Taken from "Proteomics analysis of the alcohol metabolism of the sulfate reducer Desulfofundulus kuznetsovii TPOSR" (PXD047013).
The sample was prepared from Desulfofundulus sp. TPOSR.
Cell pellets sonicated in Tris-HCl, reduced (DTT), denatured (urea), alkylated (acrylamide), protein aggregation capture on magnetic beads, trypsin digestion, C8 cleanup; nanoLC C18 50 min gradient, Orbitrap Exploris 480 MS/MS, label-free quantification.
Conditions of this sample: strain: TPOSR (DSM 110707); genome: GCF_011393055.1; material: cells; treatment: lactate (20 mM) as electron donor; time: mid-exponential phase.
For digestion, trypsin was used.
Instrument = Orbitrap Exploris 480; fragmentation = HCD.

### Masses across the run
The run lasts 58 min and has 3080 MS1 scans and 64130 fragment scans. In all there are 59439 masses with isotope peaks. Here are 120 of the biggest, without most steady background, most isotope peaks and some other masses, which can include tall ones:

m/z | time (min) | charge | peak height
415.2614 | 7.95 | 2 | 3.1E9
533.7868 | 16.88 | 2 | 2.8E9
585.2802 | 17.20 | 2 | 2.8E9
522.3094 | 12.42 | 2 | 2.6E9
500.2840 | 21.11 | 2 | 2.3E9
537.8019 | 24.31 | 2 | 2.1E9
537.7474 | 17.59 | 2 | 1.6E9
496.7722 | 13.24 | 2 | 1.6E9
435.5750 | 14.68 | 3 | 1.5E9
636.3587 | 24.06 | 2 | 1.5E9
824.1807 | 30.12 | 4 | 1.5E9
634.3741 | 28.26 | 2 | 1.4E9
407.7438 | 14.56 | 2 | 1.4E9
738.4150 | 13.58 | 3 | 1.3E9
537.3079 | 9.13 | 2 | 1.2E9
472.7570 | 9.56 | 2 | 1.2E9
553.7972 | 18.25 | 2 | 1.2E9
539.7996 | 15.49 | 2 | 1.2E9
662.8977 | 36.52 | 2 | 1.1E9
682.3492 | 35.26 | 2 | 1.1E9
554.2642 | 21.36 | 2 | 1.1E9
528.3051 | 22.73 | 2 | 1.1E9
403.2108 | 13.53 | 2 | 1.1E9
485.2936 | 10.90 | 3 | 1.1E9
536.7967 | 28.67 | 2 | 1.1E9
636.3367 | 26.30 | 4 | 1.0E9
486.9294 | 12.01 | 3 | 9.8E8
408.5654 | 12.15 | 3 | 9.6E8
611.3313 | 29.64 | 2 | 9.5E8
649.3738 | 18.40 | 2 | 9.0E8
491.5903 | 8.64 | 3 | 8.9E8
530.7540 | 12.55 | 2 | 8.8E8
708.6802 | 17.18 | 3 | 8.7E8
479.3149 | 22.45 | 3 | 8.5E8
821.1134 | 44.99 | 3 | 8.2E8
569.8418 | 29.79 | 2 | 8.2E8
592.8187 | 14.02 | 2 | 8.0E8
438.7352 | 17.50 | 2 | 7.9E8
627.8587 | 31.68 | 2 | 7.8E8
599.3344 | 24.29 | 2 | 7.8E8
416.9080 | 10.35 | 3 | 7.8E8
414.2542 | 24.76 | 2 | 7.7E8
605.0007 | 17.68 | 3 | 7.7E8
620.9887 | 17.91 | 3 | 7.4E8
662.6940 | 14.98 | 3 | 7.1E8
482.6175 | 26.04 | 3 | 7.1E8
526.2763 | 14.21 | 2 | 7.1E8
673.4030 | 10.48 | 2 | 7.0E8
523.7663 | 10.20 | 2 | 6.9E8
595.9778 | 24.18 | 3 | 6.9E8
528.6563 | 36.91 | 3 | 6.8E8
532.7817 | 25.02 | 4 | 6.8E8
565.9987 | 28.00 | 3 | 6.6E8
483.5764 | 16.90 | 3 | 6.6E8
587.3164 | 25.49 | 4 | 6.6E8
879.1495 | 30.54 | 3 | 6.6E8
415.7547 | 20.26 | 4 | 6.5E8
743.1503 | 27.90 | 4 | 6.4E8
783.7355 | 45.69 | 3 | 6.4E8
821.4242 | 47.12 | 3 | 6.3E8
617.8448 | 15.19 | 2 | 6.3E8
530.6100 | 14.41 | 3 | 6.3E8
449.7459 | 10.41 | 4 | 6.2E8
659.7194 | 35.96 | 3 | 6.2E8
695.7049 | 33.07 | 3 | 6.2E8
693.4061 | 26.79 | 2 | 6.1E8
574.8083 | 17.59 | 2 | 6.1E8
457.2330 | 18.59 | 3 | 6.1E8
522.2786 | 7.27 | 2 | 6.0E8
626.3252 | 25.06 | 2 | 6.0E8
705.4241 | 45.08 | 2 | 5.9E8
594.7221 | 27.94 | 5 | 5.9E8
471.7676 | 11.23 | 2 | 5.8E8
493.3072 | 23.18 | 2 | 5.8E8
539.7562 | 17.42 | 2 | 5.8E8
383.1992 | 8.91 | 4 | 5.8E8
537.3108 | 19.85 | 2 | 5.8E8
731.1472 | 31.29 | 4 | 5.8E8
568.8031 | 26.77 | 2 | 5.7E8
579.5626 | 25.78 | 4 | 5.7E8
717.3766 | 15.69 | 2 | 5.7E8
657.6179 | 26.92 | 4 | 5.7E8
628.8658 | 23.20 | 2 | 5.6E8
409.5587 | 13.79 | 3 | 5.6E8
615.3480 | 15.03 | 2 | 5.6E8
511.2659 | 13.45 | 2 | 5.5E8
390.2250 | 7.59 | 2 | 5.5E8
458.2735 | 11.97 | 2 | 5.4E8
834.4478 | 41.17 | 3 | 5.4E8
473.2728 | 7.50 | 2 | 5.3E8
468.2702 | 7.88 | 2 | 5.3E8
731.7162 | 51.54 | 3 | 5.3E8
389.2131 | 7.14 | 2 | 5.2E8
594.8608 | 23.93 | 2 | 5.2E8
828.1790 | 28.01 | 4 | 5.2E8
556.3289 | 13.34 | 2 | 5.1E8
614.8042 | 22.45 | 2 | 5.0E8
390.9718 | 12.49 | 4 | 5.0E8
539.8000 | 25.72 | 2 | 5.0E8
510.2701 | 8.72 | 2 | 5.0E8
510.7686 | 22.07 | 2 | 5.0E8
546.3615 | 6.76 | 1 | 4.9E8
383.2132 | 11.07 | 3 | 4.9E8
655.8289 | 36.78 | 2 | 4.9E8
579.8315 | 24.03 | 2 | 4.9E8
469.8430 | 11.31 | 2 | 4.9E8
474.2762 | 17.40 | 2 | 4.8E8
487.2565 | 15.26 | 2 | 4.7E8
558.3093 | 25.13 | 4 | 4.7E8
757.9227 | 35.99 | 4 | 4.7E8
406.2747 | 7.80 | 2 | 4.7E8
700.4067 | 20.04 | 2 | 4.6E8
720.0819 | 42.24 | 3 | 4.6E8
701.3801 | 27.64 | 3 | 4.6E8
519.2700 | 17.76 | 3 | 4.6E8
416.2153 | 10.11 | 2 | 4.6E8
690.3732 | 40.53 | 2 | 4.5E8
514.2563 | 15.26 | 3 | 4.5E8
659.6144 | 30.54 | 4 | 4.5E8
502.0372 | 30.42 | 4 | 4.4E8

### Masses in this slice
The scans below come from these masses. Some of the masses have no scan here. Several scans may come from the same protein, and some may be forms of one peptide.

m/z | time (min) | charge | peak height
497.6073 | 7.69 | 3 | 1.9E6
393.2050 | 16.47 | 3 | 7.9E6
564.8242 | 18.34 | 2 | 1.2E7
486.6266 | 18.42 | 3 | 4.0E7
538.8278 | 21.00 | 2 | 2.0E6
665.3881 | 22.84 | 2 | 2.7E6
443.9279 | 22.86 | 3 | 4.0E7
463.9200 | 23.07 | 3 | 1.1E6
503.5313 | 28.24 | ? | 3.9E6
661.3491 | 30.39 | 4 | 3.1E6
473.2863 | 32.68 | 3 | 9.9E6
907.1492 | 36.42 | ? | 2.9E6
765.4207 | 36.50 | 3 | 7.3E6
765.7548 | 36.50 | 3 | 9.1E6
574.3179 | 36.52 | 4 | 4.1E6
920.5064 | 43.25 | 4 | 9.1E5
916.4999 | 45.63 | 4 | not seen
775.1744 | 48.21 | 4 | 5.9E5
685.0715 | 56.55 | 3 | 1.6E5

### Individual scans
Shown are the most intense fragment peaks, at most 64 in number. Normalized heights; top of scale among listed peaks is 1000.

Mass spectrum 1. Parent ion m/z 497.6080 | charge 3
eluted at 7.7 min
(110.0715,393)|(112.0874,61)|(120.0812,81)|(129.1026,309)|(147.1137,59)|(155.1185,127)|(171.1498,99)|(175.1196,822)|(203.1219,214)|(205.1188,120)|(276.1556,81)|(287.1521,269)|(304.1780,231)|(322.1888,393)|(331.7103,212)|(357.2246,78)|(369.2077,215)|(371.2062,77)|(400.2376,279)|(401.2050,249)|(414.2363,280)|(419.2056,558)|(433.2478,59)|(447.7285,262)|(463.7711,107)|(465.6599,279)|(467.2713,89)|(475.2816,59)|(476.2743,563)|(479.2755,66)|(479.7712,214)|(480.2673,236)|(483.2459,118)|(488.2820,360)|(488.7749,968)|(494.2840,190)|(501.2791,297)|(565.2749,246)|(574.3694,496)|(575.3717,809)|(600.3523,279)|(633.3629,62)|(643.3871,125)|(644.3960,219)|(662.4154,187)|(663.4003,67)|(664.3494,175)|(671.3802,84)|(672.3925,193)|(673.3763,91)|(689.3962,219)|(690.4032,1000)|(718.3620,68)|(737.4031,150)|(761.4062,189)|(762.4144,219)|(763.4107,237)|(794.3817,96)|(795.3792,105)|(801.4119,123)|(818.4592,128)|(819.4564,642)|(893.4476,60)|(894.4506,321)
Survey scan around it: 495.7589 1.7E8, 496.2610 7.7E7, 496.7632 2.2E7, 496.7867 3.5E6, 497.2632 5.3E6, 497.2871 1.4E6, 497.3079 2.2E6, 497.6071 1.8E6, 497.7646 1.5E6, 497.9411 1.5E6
Peptide call: SIRHPVHVTM(ox)AAR
Estimated confidence: confident, 99%
Competing matches: -
Source protein: Probable transaldolase (tal, A0A1M6KCQ2, Desulfofundulus thermosubterraneus)
Fragment matches:
- 175.12: y1 +R
- 565.27: y5
- 664.35: y6 +V
- 801.41: y7 +H
- 401.21: y7++
- 357.22: b3 +SIR
- 494.28: b4 +H
- 690.40: b6 +PV
- 414.24: b7++ +H
- 463.77: b8++ +V
- 501.28: y5-CH4SO
- 737.40: y7-CH4SO
- 369.21: y7-CH4SO++
- 476.27: b4-H2O
- 672.39: b6-H2O
- 673.38: b6-NH3
- 662.42: a6
- 110.07: immonium H
- 112.09: immonium R-NH3

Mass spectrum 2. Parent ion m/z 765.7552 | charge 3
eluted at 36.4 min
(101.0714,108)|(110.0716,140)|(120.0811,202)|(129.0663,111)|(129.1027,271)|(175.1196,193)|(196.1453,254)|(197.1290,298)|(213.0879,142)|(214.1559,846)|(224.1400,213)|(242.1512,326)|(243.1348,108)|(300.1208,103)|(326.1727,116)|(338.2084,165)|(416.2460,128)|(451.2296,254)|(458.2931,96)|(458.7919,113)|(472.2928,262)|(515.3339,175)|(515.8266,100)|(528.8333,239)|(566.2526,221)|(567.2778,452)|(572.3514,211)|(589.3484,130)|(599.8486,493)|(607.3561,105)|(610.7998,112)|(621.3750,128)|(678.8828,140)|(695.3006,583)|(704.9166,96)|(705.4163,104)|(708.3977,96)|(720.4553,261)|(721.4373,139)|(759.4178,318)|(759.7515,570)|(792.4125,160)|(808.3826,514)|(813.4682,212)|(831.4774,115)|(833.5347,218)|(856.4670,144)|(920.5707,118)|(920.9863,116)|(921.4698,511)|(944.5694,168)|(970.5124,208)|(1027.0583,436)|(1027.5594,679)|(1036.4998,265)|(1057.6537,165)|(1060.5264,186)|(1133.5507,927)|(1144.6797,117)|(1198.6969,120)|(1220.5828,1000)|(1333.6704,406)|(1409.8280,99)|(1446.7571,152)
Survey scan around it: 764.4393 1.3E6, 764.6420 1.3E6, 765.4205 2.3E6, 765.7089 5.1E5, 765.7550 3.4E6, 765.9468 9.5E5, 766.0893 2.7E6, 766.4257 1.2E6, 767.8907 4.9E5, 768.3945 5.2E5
Peptide call: no peptide assigned

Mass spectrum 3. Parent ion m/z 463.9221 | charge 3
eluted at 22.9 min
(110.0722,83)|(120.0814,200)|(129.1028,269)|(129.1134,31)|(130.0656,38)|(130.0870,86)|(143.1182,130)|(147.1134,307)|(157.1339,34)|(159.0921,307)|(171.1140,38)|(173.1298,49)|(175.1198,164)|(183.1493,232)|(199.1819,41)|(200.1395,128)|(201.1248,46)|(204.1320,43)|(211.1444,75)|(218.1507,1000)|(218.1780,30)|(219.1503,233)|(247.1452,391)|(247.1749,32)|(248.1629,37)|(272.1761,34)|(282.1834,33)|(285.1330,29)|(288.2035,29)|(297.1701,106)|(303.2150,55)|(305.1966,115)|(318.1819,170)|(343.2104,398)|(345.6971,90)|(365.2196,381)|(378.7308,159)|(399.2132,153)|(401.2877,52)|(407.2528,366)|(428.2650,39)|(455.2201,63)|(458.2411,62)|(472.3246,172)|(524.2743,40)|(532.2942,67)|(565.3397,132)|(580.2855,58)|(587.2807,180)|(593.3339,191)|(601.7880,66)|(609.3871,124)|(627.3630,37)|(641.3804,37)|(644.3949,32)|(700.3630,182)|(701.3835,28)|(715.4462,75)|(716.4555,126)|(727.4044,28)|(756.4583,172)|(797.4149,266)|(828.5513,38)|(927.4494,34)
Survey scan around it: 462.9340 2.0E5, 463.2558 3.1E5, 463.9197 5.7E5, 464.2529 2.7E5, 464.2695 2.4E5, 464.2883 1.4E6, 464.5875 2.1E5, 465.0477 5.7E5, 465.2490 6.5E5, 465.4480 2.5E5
Peptide call: RIHWPLEDPAR
Estimated confidence: confident, 99%
Competing matches: -
Source protein: Arsenate reductase (arsC, A0A6N7IMB2, Desulfofundulus thermobenzoicus)
Fragment matches:
- 175.12: y1 +R
- 343.21: y3 +PA
- 458.24: y4 +D
- 587.28: y5 +E
- 700.36: y6 +L
- 797.41: y7 +P
- 399.21: y7++
- 407.25: b3 +RIH
- 204.13: b3++
- 593.33: b4 +W
- 297.17: b4++
- 345.70: b5++ +P
- 524.27: b8++ +LED
- 129.11: a1
- 565.34: a4
- 110.07: immonium H
- 159.09: immonium W

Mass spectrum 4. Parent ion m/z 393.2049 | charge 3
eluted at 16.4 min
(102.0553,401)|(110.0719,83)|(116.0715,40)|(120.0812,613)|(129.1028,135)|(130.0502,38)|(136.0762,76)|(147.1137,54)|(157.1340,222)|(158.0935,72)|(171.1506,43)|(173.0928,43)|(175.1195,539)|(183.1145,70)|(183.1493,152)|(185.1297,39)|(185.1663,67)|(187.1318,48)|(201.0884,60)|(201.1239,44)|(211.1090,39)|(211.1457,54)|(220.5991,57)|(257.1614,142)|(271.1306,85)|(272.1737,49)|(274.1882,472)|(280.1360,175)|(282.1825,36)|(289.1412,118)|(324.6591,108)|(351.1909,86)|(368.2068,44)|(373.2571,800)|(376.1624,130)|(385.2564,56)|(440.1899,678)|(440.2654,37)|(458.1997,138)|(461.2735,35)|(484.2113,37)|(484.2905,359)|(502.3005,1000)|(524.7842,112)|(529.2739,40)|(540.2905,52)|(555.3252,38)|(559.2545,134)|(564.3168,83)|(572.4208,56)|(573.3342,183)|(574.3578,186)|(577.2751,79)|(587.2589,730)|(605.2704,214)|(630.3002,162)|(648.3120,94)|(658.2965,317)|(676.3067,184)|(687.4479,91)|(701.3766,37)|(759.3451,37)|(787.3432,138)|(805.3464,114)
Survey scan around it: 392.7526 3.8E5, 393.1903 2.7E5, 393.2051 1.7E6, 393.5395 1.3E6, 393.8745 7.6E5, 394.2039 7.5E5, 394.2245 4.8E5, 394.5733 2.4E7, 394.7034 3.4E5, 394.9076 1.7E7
Peptide call: EGRDFAEVVR
Estimated confidence: confident, 99%
Competing matches: -
Source protein: Probable transaldolase (tal, A0A1M6KCQ2, Desulfofundulus thermosubterraneus)
Fragment matches:
- 175.12: y1 +R
- 274.19: y2 +V
- 373.26: y3 +V
- 187.13: y3++
- 502.30: y4 +E
- 573.33: y5 +A
- 524.78: y9++
- 458.20: b4
- 605.27: b5 +F
- 676.31: b6 +A
- 805.35: b7 +E
- 158.09: y1-NH3
- 257.16: y2-NH3
- 484.29: y4-H2O
- 555.33: y5-H2O
- 440.19: b4-H2O
- 220.60: b4-H2O++
- 587.26: b5-H2O
- 658.30: b6-H2O
- 787.34: b7-H2O
- 102.06: a1
- 577.28: a5
- 648.31: a6
- 173.09: internal-AE-CO
- 201.09: internal-AE
- 120.08: immonium F

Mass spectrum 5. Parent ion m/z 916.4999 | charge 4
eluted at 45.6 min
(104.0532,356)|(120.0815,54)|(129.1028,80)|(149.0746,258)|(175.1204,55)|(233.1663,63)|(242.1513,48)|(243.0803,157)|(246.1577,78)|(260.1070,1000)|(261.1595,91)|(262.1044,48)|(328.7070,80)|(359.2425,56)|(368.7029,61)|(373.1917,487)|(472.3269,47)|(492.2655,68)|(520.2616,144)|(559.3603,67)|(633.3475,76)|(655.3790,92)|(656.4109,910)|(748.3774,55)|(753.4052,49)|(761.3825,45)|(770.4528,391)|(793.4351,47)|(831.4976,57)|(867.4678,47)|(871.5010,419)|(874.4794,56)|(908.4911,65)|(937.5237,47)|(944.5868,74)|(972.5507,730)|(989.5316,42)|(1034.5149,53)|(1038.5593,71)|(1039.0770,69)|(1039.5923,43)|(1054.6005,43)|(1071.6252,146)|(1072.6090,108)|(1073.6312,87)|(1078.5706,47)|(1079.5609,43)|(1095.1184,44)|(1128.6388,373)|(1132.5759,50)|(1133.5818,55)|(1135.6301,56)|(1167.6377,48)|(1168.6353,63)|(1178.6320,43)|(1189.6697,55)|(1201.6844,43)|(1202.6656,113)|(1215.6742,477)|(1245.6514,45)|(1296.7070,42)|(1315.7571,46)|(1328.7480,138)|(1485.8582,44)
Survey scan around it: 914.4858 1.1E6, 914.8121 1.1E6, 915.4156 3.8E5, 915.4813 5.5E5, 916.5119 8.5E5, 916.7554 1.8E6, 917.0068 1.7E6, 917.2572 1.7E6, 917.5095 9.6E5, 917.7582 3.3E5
Peptide call: MQLFLDTANVEEIKKAYALGVISGVTTNPSLIAR
Estimated confidence: fairly confident, 90%
Competing matches: -
Source protein: Probable transaldolase (tal, A0A1M6KCQ2, Desulfofundulus thermosubterraneus)
Fragment matches:
- 175.12: y1 +R
- 246.16: y2 +A
- 359.24: y3 +I
- 472.33: y4 +L
- 559.36: y5 +S
- 656.41: y6 +P
- 328.71: y6++
- 770.45: y7 +N
- 871.50: y8 +T
- 972.55: y9 +T
- 1071.63: y10 +V
- 1128.64: y11 +G
- 1215.67: y12 +S
- 1328.75: y13 +I
- 260.11: b2 +MQ
- 373.19: b3 +L
- 520.26: b4 +F
- 633.35: b5 +L
- 748.38: b6 +D
- 1034.51: b9 +TAN
- 1133.58: b10 +V
- 1296.71: b24++
- 1054.60: y10-NH3
- 243.08: b2-NH3
- 492.27: a4
- 233.17: internal-LF-CO
- 242.15: internal-QL
- 261.16: internal-LF
- 104.05: immonium M
- 120.08: immonium F

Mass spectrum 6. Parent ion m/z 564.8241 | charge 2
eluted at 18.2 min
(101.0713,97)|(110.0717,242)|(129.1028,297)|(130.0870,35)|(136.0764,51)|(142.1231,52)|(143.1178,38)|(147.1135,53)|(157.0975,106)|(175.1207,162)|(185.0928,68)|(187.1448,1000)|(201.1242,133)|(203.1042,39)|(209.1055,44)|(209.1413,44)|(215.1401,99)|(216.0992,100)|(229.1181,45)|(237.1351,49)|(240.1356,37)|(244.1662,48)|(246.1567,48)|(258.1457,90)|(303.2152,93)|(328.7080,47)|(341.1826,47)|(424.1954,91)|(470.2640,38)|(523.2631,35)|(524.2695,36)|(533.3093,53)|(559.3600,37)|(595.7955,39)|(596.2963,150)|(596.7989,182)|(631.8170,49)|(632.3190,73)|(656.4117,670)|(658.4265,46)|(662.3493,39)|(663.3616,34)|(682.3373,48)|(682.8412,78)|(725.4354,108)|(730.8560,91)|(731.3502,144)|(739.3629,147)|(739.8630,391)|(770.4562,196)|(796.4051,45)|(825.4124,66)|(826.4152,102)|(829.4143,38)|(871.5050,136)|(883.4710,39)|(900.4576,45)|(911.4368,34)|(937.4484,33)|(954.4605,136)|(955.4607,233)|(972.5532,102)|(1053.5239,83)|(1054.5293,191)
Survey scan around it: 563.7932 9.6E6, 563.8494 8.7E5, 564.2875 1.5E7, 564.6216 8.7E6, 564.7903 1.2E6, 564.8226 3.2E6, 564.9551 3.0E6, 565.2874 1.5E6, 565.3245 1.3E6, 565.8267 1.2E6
Relative to scan 5, this peptide measures about 2534.34 Da lighter. Shared peaks include that scan's y1, y2, y5, y6, y6++, y7, y8 and y9.
Peptide call: GVTTNPSLIAR
Estimated confidence: confident, 99%
Competing matches: -
Source protein: Probable transaldolase (tal, A0A1M6KCQ2, Desulfofundulus thermosubterraneus)
Fragment matches:
- 175.12: y1 +R
- 246.16: y2 +A
- 559.36: y5 +SLI
- 656.41: y6 +P
- 328.71: y6++
- 770.46: y7 +N
- 871.51: y8 +T
- 972.55: y9 +T
- 157.10: b2 +GV
- 258.15: b3 +T
- 240.14: b3-H2O
- 341.18: b4-H2O
- 129.10: a2

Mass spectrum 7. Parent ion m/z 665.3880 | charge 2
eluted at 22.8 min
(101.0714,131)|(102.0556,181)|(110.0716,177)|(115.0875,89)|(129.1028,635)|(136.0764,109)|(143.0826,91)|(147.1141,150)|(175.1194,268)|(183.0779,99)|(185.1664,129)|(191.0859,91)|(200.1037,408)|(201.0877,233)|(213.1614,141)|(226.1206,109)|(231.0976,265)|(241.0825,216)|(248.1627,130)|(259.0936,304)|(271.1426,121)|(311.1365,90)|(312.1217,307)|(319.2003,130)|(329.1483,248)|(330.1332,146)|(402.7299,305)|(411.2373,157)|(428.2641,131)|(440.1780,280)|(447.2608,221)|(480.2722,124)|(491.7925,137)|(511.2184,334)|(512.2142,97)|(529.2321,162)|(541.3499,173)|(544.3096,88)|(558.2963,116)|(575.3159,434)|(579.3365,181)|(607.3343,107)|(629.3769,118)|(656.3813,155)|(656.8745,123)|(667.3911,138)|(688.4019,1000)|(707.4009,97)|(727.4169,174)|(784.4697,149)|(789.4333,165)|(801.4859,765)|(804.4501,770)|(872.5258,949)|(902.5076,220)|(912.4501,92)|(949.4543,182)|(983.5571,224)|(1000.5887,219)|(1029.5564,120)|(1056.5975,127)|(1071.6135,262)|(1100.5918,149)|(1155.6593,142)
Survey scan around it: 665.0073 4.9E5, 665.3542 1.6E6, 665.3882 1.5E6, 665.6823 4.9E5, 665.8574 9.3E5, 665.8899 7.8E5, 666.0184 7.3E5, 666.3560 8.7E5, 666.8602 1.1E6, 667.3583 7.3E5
Peptide call: VLAYRGEIPGVR
Estimated confidence: confident, 99%
Competing matches: -
Source protein: Small ribosomal subunit protein uS14 (rpsZ, A0A1M6G9B6, Desulfofundulus thermosubterraneus)
Fragment matches:
- 175.12: y1 +R
- 428.26: y4 +PGV
- 541.35: y5 +I
- 727.42: y7 +GE
- 213.16: b2 +VL
- 447.26: b4 +AY
- 789.43: b7 +RGE
- 902.51: b8 +I
- 1056.60: b10 +PG
- 1155.66: b11 +V
- 411.24: y4-NH3
- 1029.56: y9-NH3
- 1100.59: y10-NH3
- 607.33: y11-NH3++
- 185.17: a2
- 656.38: p-H2O++
- 656.87: p-NH3++
- 102.06: immonium E
- 136.08: immonium Y
Looks chimeric with: EEAQAIIQQATK [z=2] - y1 147.11, y2 248.16, b2 259.09, y3 319.20, b3 330.13, b5 529.23, y5 575.32, y6 688.40, y7 801.49, y8 872.53, y9 1000.59

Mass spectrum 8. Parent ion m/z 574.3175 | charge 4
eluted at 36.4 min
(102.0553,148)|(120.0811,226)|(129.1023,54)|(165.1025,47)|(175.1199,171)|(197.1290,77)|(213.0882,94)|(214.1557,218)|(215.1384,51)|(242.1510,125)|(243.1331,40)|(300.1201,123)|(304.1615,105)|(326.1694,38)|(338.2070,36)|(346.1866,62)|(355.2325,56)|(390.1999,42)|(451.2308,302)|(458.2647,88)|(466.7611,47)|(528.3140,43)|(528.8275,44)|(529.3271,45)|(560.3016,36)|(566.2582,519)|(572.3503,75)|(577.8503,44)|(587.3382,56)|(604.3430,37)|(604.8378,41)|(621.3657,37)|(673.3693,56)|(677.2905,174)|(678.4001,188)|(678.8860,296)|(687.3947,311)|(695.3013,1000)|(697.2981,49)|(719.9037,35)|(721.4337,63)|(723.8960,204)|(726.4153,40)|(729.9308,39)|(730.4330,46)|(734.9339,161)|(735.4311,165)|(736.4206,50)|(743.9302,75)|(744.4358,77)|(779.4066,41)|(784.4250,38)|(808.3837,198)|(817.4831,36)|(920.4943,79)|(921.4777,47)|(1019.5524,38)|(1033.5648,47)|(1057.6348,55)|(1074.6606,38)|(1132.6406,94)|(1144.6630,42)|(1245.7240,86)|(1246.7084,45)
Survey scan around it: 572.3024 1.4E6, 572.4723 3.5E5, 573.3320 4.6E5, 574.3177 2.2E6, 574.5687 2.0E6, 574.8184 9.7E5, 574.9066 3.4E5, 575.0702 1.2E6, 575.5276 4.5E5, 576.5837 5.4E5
Peptide call: QILVEKHLISPDLLEN(deam)FER
Estimated confidence: confident, 99%
Competing matches: -
Source protein: Protein-arginine kinase (mcsB, A0A6N7IQW2, Desulfofundulus thermobenzoicus)
Fragment matches:
- 175.12: y1 +R
- 304.16: y2 +E
- 451.23: y3 +F
- 566.26: y4 +N(deam)
- 695.30: y5 +E
- 808.38: y6 +L
- 921.48: y7 +L
- 242.15: b2 +QI
- 355.23: b3 +L
- 1074.66: b9
- 687.39: b12++ +SPD
- 743.93: b13++ +L
- 677.29: y5-H2O
- 338.21: b3-NH3
- 1057.63: b9-NH3
- 528.83: b9-H2O++
- 529.33: b9-NH3++
- 1144.66: b10-NH3
- 572.35: b10-H2O++
- 621.37: b11-NH3++
- 678.89: b12-NH3++
- 734.93: b13-H2O++
- 735.43: b13-NH3++
- 214.16: a2
- 213.09: internal-PD
- 215.14: internal-LE-CO
- 243.13: internal-LE
- 300.12: internal-SPD
- 326.17: internal-PDL
- 102.06: immonium E
- 120.08: immonium F
- 744.44: b13++ isotope

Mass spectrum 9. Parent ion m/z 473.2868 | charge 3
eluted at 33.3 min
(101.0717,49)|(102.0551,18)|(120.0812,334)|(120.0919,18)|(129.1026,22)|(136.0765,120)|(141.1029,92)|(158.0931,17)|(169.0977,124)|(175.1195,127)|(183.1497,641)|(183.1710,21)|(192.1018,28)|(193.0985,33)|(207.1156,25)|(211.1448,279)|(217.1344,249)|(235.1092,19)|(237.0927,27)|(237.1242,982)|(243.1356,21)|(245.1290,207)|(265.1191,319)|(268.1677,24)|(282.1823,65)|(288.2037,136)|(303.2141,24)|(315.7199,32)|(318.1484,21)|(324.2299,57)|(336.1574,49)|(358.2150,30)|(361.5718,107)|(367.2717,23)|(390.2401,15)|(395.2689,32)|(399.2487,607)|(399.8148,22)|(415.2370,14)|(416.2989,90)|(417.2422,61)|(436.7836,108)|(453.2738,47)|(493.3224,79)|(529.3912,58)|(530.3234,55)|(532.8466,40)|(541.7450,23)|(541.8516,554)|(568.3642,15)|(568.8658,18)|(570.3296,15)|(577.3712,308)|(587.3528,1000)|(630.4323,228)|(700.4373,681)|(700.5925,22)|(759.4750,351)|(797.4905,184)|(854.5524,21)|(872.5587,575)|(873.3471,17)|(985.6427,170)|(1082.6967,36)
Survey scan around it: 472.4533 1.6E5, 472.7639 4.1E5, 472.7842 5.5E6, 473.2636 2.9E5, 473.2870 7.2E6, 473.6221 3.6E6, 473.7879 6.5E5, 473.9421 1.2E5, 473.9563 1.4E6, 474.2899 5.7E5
Peptide call: TYAPILETIIKR
Estimated confidence: confident, 99%
Competing matches: -
Source protein: DNA topoisomerase 1 (topA, A0A1M6EXT5, Desulfofundulus thermosubterraneus)
Fragment matches:
- 175.12: y1 +R
- 303.21: y2 +K
- 416.30: y3 +I
- 630.43: y5 +TI
- 315.72: y5++
- 759.48: y6 +E
- 872.56: y7 +L
- 436.78: y7++
- 985.64: y8 +I
- 493.32: y8++
- 1082.70: y9 +P
- 541.85: y9++
- 361.57: y9+++
- 577.37: y10++ +A
- 265.12: b2 +TY
- 336.16: b3 +A
- 158.09: y1-NH3
- 854.55: y7-H2O
- 532.85: y9-H2O++
- 568.36: y10-H2O++
- 318.15: b3-H2O
- 237.12: a2
- 141.10: internal-AP-CO
- 169.10: internal-AP
- 183.15: internal-PI-CO
- 207.12: internal-YA-CO
- 211.14: internal-PI
- 235.11: internal-YA
- 243.14: internal-LE
- 282.18: internal-API
- 324.23: internal-PIL
- 395.27: internal-APIL
- 453.27: internal-PILE
- 102.06: immonium E
- 136.08: immonium Y
- 568.87: y10-H2O++ isotope

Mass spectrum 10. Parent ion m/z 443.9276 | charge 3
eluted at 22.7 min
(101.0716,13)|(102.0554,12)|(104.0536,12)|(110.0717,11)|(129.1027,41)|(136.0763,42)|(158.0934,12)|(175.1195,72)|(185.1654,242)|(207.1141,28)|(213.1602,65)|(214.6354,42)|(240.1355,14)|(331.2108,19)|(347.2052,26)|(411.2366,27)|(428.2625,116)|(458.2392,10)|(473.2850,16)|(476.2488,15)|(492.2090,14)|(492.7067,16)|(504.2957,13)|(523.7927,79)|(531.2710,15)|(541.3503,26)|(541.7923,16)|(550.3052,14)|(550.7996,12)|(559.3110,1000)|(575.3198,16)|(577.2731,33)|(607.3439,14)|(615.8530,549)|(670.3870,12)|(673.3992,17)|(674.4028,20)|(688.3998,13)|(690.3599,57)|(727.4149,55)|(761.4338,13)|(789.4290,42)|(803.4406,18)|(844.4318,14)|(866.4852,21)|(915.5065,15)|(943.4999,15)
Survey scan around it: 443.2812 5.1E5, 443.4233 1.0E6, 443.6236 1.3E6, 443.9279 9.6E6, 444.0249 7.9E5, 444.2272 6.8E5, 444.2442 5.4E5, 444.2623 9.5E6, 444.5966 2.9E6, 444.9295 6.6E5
Same neutral mass as scan 7, at another charge and at about the same time. Recurring here: that scan's b2, b7, y1, y4, y5 and y7.
Peptide call: VLAYRGEIPGVR
Estimated confidence: confident, 99%
Competing matches: -
Source protein: Small ribosomal subunit protein uS14 (rpsZ, A0A1M6G9B6, Desulfofundulus thermosubterraneus)
Fragment matches:
- 175.12: y1 +R
- 331.21: y3 +GV
- 428.26: y4 +P
- 214.64: y4++
- 541.35: y5 +I
- 670.39: y6 +E
- 727.41: y7 +G
- 523.79: y9++ +YR
- 559.31: y10++ +A
- 615.85: y11++ +L
- 213.16: b2 +VL
- 789.43: b7
- 158.09: y1-NH3
- 411.24: y4-NH3
- 866.49: y8-NH3
- 550.31: y10-H2O++
- 550.80: y10-NH3++
- 607.34: y11-NH3++
- 185.17: a2
- 761.43: a7
- 504.30: internal-LAYR
- 102.06: immonium E
- 136.08: immonium Y
Looks chimeric with: AYDHHMLDQSAQKIVETAR [z=5] - y3 347.21, y4 476.25, y5 575.32, y6 688.40

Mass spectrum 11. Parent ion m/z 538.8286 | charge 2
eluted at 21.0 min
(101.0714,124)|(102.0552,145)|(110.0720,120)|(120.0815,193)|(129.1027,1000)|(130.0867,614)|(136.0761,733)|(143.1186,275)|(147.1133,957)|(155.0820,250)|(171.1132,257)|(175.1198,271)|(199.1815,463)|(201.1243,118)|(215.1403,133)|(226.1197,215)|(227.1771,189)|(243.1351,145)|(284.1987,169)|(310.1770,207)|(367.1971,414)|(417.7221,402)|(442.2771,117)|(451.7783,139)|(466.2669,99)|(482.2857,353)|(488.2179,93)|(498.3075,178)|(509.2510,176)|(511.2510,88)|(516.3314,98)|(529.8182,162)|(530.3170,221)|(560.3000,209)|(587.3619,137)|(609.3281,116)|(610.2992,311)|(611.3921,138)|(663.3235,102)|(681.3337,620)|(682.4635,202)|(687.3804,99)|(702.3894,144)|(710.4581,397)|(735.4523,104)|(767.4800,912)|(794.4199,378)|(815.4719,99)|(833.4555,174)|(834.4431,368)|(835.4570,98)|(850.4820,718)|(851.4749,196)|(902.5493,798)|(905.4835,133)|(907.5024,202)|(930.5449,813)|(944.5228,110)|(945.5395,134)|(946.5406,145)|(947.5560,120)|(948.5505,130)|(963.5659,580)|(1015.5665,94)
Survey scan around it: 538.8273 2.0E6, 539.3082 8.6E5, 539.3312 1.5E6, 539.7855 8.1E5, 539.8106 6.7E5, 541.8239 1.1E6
Peptide call: ILDRLVGYK
Estimated confidence: confident, 99%
Competing matches: -
Source protein: DNA topoisomerase 1 (topA, A0A1M6EXT5, Desulfofundulus thermosubterraneus)
Fragment matches:
- 147.11: y1 +K
- 310.18: y2 +Y
- 367.20: y3 +G
- 466.27: y4 +V
- 735.45: y6 +RL
- 850.48: y7 +D
- 963.57: y8 +L
- 482.29: y8++
- 227.18: b2 +IL
- 498.31: b4 +DR
- 611.39: b5 +L
- 710.46: b6 +V
- 767.48: b7 +G
- 930.54: b8 +Y
- 129.10: y1-H2O
- 130.09: y1-NH3
- 833.46: y7-NH3
- 946.54: y8-NH3
- 199.18: a2
- 682.46: a6
- 902.55: a8
- 529.82: p-H2O++
- 530.32: p-NH3++
- 136.08: immonium Y

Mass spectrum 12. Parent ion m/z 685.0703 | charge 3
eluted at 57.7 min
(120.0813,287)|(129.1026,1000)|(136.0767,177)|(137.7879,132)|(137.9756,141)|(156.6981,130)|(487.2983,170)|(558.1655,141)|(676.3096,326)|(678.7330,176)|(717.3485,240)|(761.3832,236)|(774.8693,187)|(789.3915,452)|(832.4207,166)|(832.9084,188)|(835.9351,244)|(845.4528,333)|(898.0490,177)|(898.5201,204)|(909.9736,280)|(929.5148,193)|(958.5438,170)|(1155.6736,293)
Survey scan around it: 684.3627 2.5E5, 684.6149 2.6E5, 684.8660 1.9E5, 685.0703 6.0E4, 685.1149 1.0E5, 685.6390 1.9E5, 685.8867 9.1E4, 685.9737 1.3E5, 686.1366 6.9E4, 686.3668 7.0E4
Peptide call: unidentified
Seems to contain ions of: RPDGSYIKFDENAAVIIKDDKSPR [z=4] - y4 487.30, b6 676.31, y6 717.35, b7 789.39, y7 845.45

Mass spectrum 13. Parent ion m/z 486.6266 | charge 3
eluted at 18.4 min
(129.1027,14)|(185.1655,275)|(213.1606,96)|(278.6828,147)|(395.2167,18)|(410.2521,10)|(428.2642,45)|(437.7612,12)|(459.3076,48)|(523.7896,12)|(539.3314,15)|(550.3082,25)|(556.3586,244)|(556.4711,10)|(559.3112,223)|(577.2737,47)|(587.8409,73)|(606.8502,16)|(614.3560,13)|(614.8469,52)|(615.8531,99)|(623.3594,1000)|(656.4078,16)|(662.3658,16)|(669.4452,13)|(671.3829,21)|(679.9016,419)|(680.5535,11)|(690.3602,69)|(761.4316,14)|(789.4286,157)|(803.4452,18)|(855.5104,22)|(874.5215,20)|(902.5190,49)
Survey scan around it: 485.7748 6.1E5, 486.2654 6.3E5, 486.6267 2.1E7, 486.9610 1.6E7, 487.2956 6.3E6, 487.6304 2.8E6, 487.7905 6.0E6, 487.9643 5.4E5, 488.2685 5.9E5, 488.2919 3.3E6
Against scan 7, this peptide measures about 128.10 Da heavier. Shared peaks include scan 7's b2, b7 and b8. Moved by the same mass: scan 7's y4 to 556.36 (y5 here), y5 to 669.45 (y6 here), y7 to 855.51 (y8 here).
Peptide call: VLAYRGEIPGVRK
Estimated confidence: confident, 99%
Competing matches: -
Source protein: Small ribosomal subunit protein uS14 (rpsZ, A0A1M6G9B6, Desulfofundulus thermosubterraneus)
Fragment matches:
- 459.31: y4
- 556.36: y5 +P
- 278.68: y5++
- 669.45: y6 +I
- 855.51: y8 +GE
- 587.84: y10++ +YR
- 623.36: y11++ +A
- 679.90: y12++ +L
- 213.16: b2 +VL
- 789.43: b7
- 395.22: b7++
- 902.52: b8 +I
- 129.10: y1-H2O
- 539.33: y5-NH3
- 614.36: y11-H2O++
- 614.85: y11-NH3++
- 671.38: y12-NH3++
- 185.17: a2
- 761.43: a7
- 874.52: a8
- 410.25: internal-PGVR

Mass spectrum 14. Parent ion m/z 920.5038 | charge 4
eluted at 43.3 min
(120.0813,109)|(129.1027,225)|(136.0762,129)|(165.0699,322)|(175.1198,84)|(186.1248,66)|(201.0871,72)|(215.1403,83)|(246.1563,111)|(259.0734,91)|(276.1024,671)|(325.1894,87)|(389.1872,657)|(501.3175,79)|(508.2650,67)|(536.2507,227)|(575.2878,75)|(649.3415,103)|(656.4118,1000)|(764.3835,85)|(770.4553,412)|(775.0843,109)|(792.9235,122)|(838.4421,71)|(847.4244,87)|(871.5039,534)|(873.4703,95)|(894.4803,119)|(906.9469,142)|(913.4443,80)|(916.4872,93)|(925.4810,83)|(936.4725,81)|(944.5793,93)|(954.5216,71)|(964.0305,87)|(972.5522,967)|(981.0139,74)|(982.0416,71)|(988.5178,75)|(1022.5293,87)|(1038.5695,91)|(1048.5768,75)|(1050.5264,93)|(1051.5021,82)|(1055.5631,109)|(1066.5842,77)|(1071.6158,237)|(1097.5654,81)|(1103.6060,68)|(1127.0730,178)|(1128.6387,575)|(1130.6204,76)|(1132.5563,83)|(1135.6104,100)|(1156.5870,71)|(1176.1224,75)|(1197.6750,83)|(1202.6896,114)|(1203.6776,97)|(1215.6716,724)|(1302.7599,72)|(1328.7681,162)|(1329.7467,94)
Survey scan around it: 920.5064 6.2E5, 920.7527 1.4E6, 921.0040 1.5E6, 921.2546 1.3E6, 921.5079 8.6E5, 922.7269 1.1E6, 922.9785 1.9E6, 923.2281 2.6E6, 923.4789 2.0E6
Compared with scan 5, the neutral mass is about 16.02 Da heavier. Shared peaks include scan 5's y6, y7, y8, y9, y10, y11, y12 and y13.
Peptide call: M(ox)QLFLDTANVEEIKKAYALGVISGVTTNPSLIAR
Estimated confidence: fairly confident, 90%
Competing matches: -
Source protein: Probable transaldolase (tal, A0A1M6KCQ2, Desulfofundulus thermosubterraneus)
Fragment matches:
- 175.12: y1 +R
- 246.16: y2 +A
- 656.41: y6
- 770.46: y7 +N
- 871.50: y8 +T
- 972.55: y9 +T
- 1071.62: y10 +V
- 1128.64: y11 +G
- 1215.67: y12 +S
- 1328.77: y13 +I
- 1048.58: y30+++
- 276.10: b2 +M(ox)Q
- 389.19: b3 +L
- 536.25: b4 +F
- 649.34: b5 +L
- 1176.12: b21++
- 1197.68: y12-H2O
- 259.07: b2-NH3
- 325.19: b3-CH4SO
- 508.27: a4
- 120.08: immonium F
- 136.08: immonium Y

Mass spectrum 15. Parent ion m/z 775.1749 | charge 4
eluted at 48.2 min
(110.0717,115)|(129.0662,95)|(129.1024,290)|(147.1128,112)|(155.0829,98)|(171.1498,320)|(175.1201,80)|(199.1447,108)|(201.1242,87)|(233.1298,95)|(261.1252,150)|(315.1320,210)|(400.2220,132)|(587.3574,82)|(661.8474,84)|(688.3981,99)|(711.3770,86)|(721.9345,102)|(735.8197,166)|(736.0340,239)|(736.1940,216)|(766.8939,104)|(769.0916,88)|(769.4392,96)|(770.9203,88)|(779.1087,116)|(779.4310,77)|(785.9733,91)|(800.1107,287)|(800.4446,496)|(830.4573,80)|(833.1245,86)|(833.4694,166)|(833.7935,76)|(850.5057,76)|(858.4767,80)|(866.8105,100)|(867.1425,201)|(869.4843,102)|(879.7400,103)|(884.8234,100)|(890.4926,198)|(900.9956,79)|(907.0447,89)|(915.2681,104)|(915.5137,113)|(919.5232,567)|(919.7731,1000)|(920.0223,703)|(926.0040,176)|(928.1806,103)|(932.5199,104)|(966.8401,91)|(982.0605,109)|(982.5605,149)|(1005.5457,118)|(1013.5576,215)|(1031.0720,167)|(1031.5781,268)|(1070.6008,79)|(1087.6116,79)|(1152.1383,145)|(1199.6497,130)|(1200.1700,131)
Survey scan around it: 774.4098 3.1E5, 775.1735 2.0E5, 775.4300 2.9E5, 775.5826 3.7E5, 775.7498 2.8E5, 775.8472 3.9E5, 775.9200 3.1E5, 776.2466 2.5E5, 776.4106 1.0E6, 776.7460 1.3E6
Peptide call: AGADIATVPYKVLM(ox)QMLKHPLTDIGIER picked at isotope +1
Estimated confidence: tentative, 45%
Competing matches: AGADIATVPYKVLMQM(ox)LKHPLTDIGIER picked at isotope +1 (tentative, 40%); none of these (doubtful, 15%)
The doubt is over which residue is modified.
Source protein: Probable transaldolase (tal, A0A1M6KCQ2, Desulfofundulus thermosubterraneus)
Fragment matches under the best match:
- 175.12: y1 +R
- 587.36: y5
- 1013.56: y9
- 1005.55: y17++
- 1199.65: y20++ +PYK
- 800.11: y20+++
- 833.12: y21+++ +V
- 866.81: y22+++ +T
- 890.49: y23+++ +A
- 928.18: y24+++ +I
- 129.07: b2 +AG
- 315.13: b4 +AD
- 400.22: y3-NH3
- 110.07: immonium H
- 800.44: y20+++ isotope
- 867.14: y22+++ isotope

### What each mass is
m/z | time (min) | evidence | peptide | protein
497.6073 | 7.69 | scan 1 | SIRHPVHVTM(ox)AAR | tal
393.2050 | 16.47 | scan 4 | EGRDFAEVVR | tal
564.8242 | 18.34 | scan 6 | GVTTNPSLIAR | tal
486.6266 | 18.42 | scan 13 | VLAYRGEIPGVRK | rpsZ
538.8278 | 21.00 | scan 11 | ILDRLVGYK | topA
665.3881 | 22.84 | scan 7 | VLAYRGEIPGVR | rpsZ
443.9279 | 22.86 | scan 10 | VLAYRGEIPGVR | rpsZ
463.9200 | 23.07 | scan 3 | RIHWPLEDPAR | arsC
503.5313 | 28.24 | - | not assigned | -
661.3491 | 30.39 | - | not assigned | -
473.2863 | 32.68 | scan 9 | TYAPILETIIKR | topA
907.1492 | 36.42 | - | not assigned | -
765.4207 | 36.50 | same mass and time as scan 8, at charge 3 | QILVEKHLISPDLLEN(deam)FER | mcsB
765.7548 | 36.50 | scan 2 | not assigned | -
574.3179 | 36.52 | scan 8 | QILVEKHLISPDLLEN(deam)FER | mcsB
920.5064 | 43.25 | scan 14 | M(ox)QLFLDTANVEEIKKAYALGVISGVTTNPSLIAR | tal
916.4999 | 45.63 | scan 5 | MQLFLDTANVEEIKKAYALGVISGVTTNPSLIAR | tal
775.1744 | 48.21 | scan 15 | AGADIATVPYKVLM(ox)QMLKHPLTDIGIER picked at isotope +1 (site uncertain) | tal
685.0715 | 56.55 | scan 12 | not assigned | -

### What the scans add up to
- Scans 1, 4, 5, 6, 14 and 15: 5 peptides of Probable transaldolase (tal, A0A1M6KCQ2, Desulfofundulus thermosubterraneus). These scans cover residues 1-44 and 164-204 of its 215 residues.
- Scans 7, 10 and 13: 2 peptides of Small ribosomal subunit protein uS14 (rpsZ, A0A1M6G9B6, Desulfofundulus thermosubterraneus). These scans cover residues 46-58 of its 61 residues.
- Scans 9 and 11: 2 peptides of DNA topoisomerase 1 (topA, A0A1M6EXT5, Desulfofundulus thermosubterraneus). These scans cover residues 141-149 and 480-491 of its 747 residues.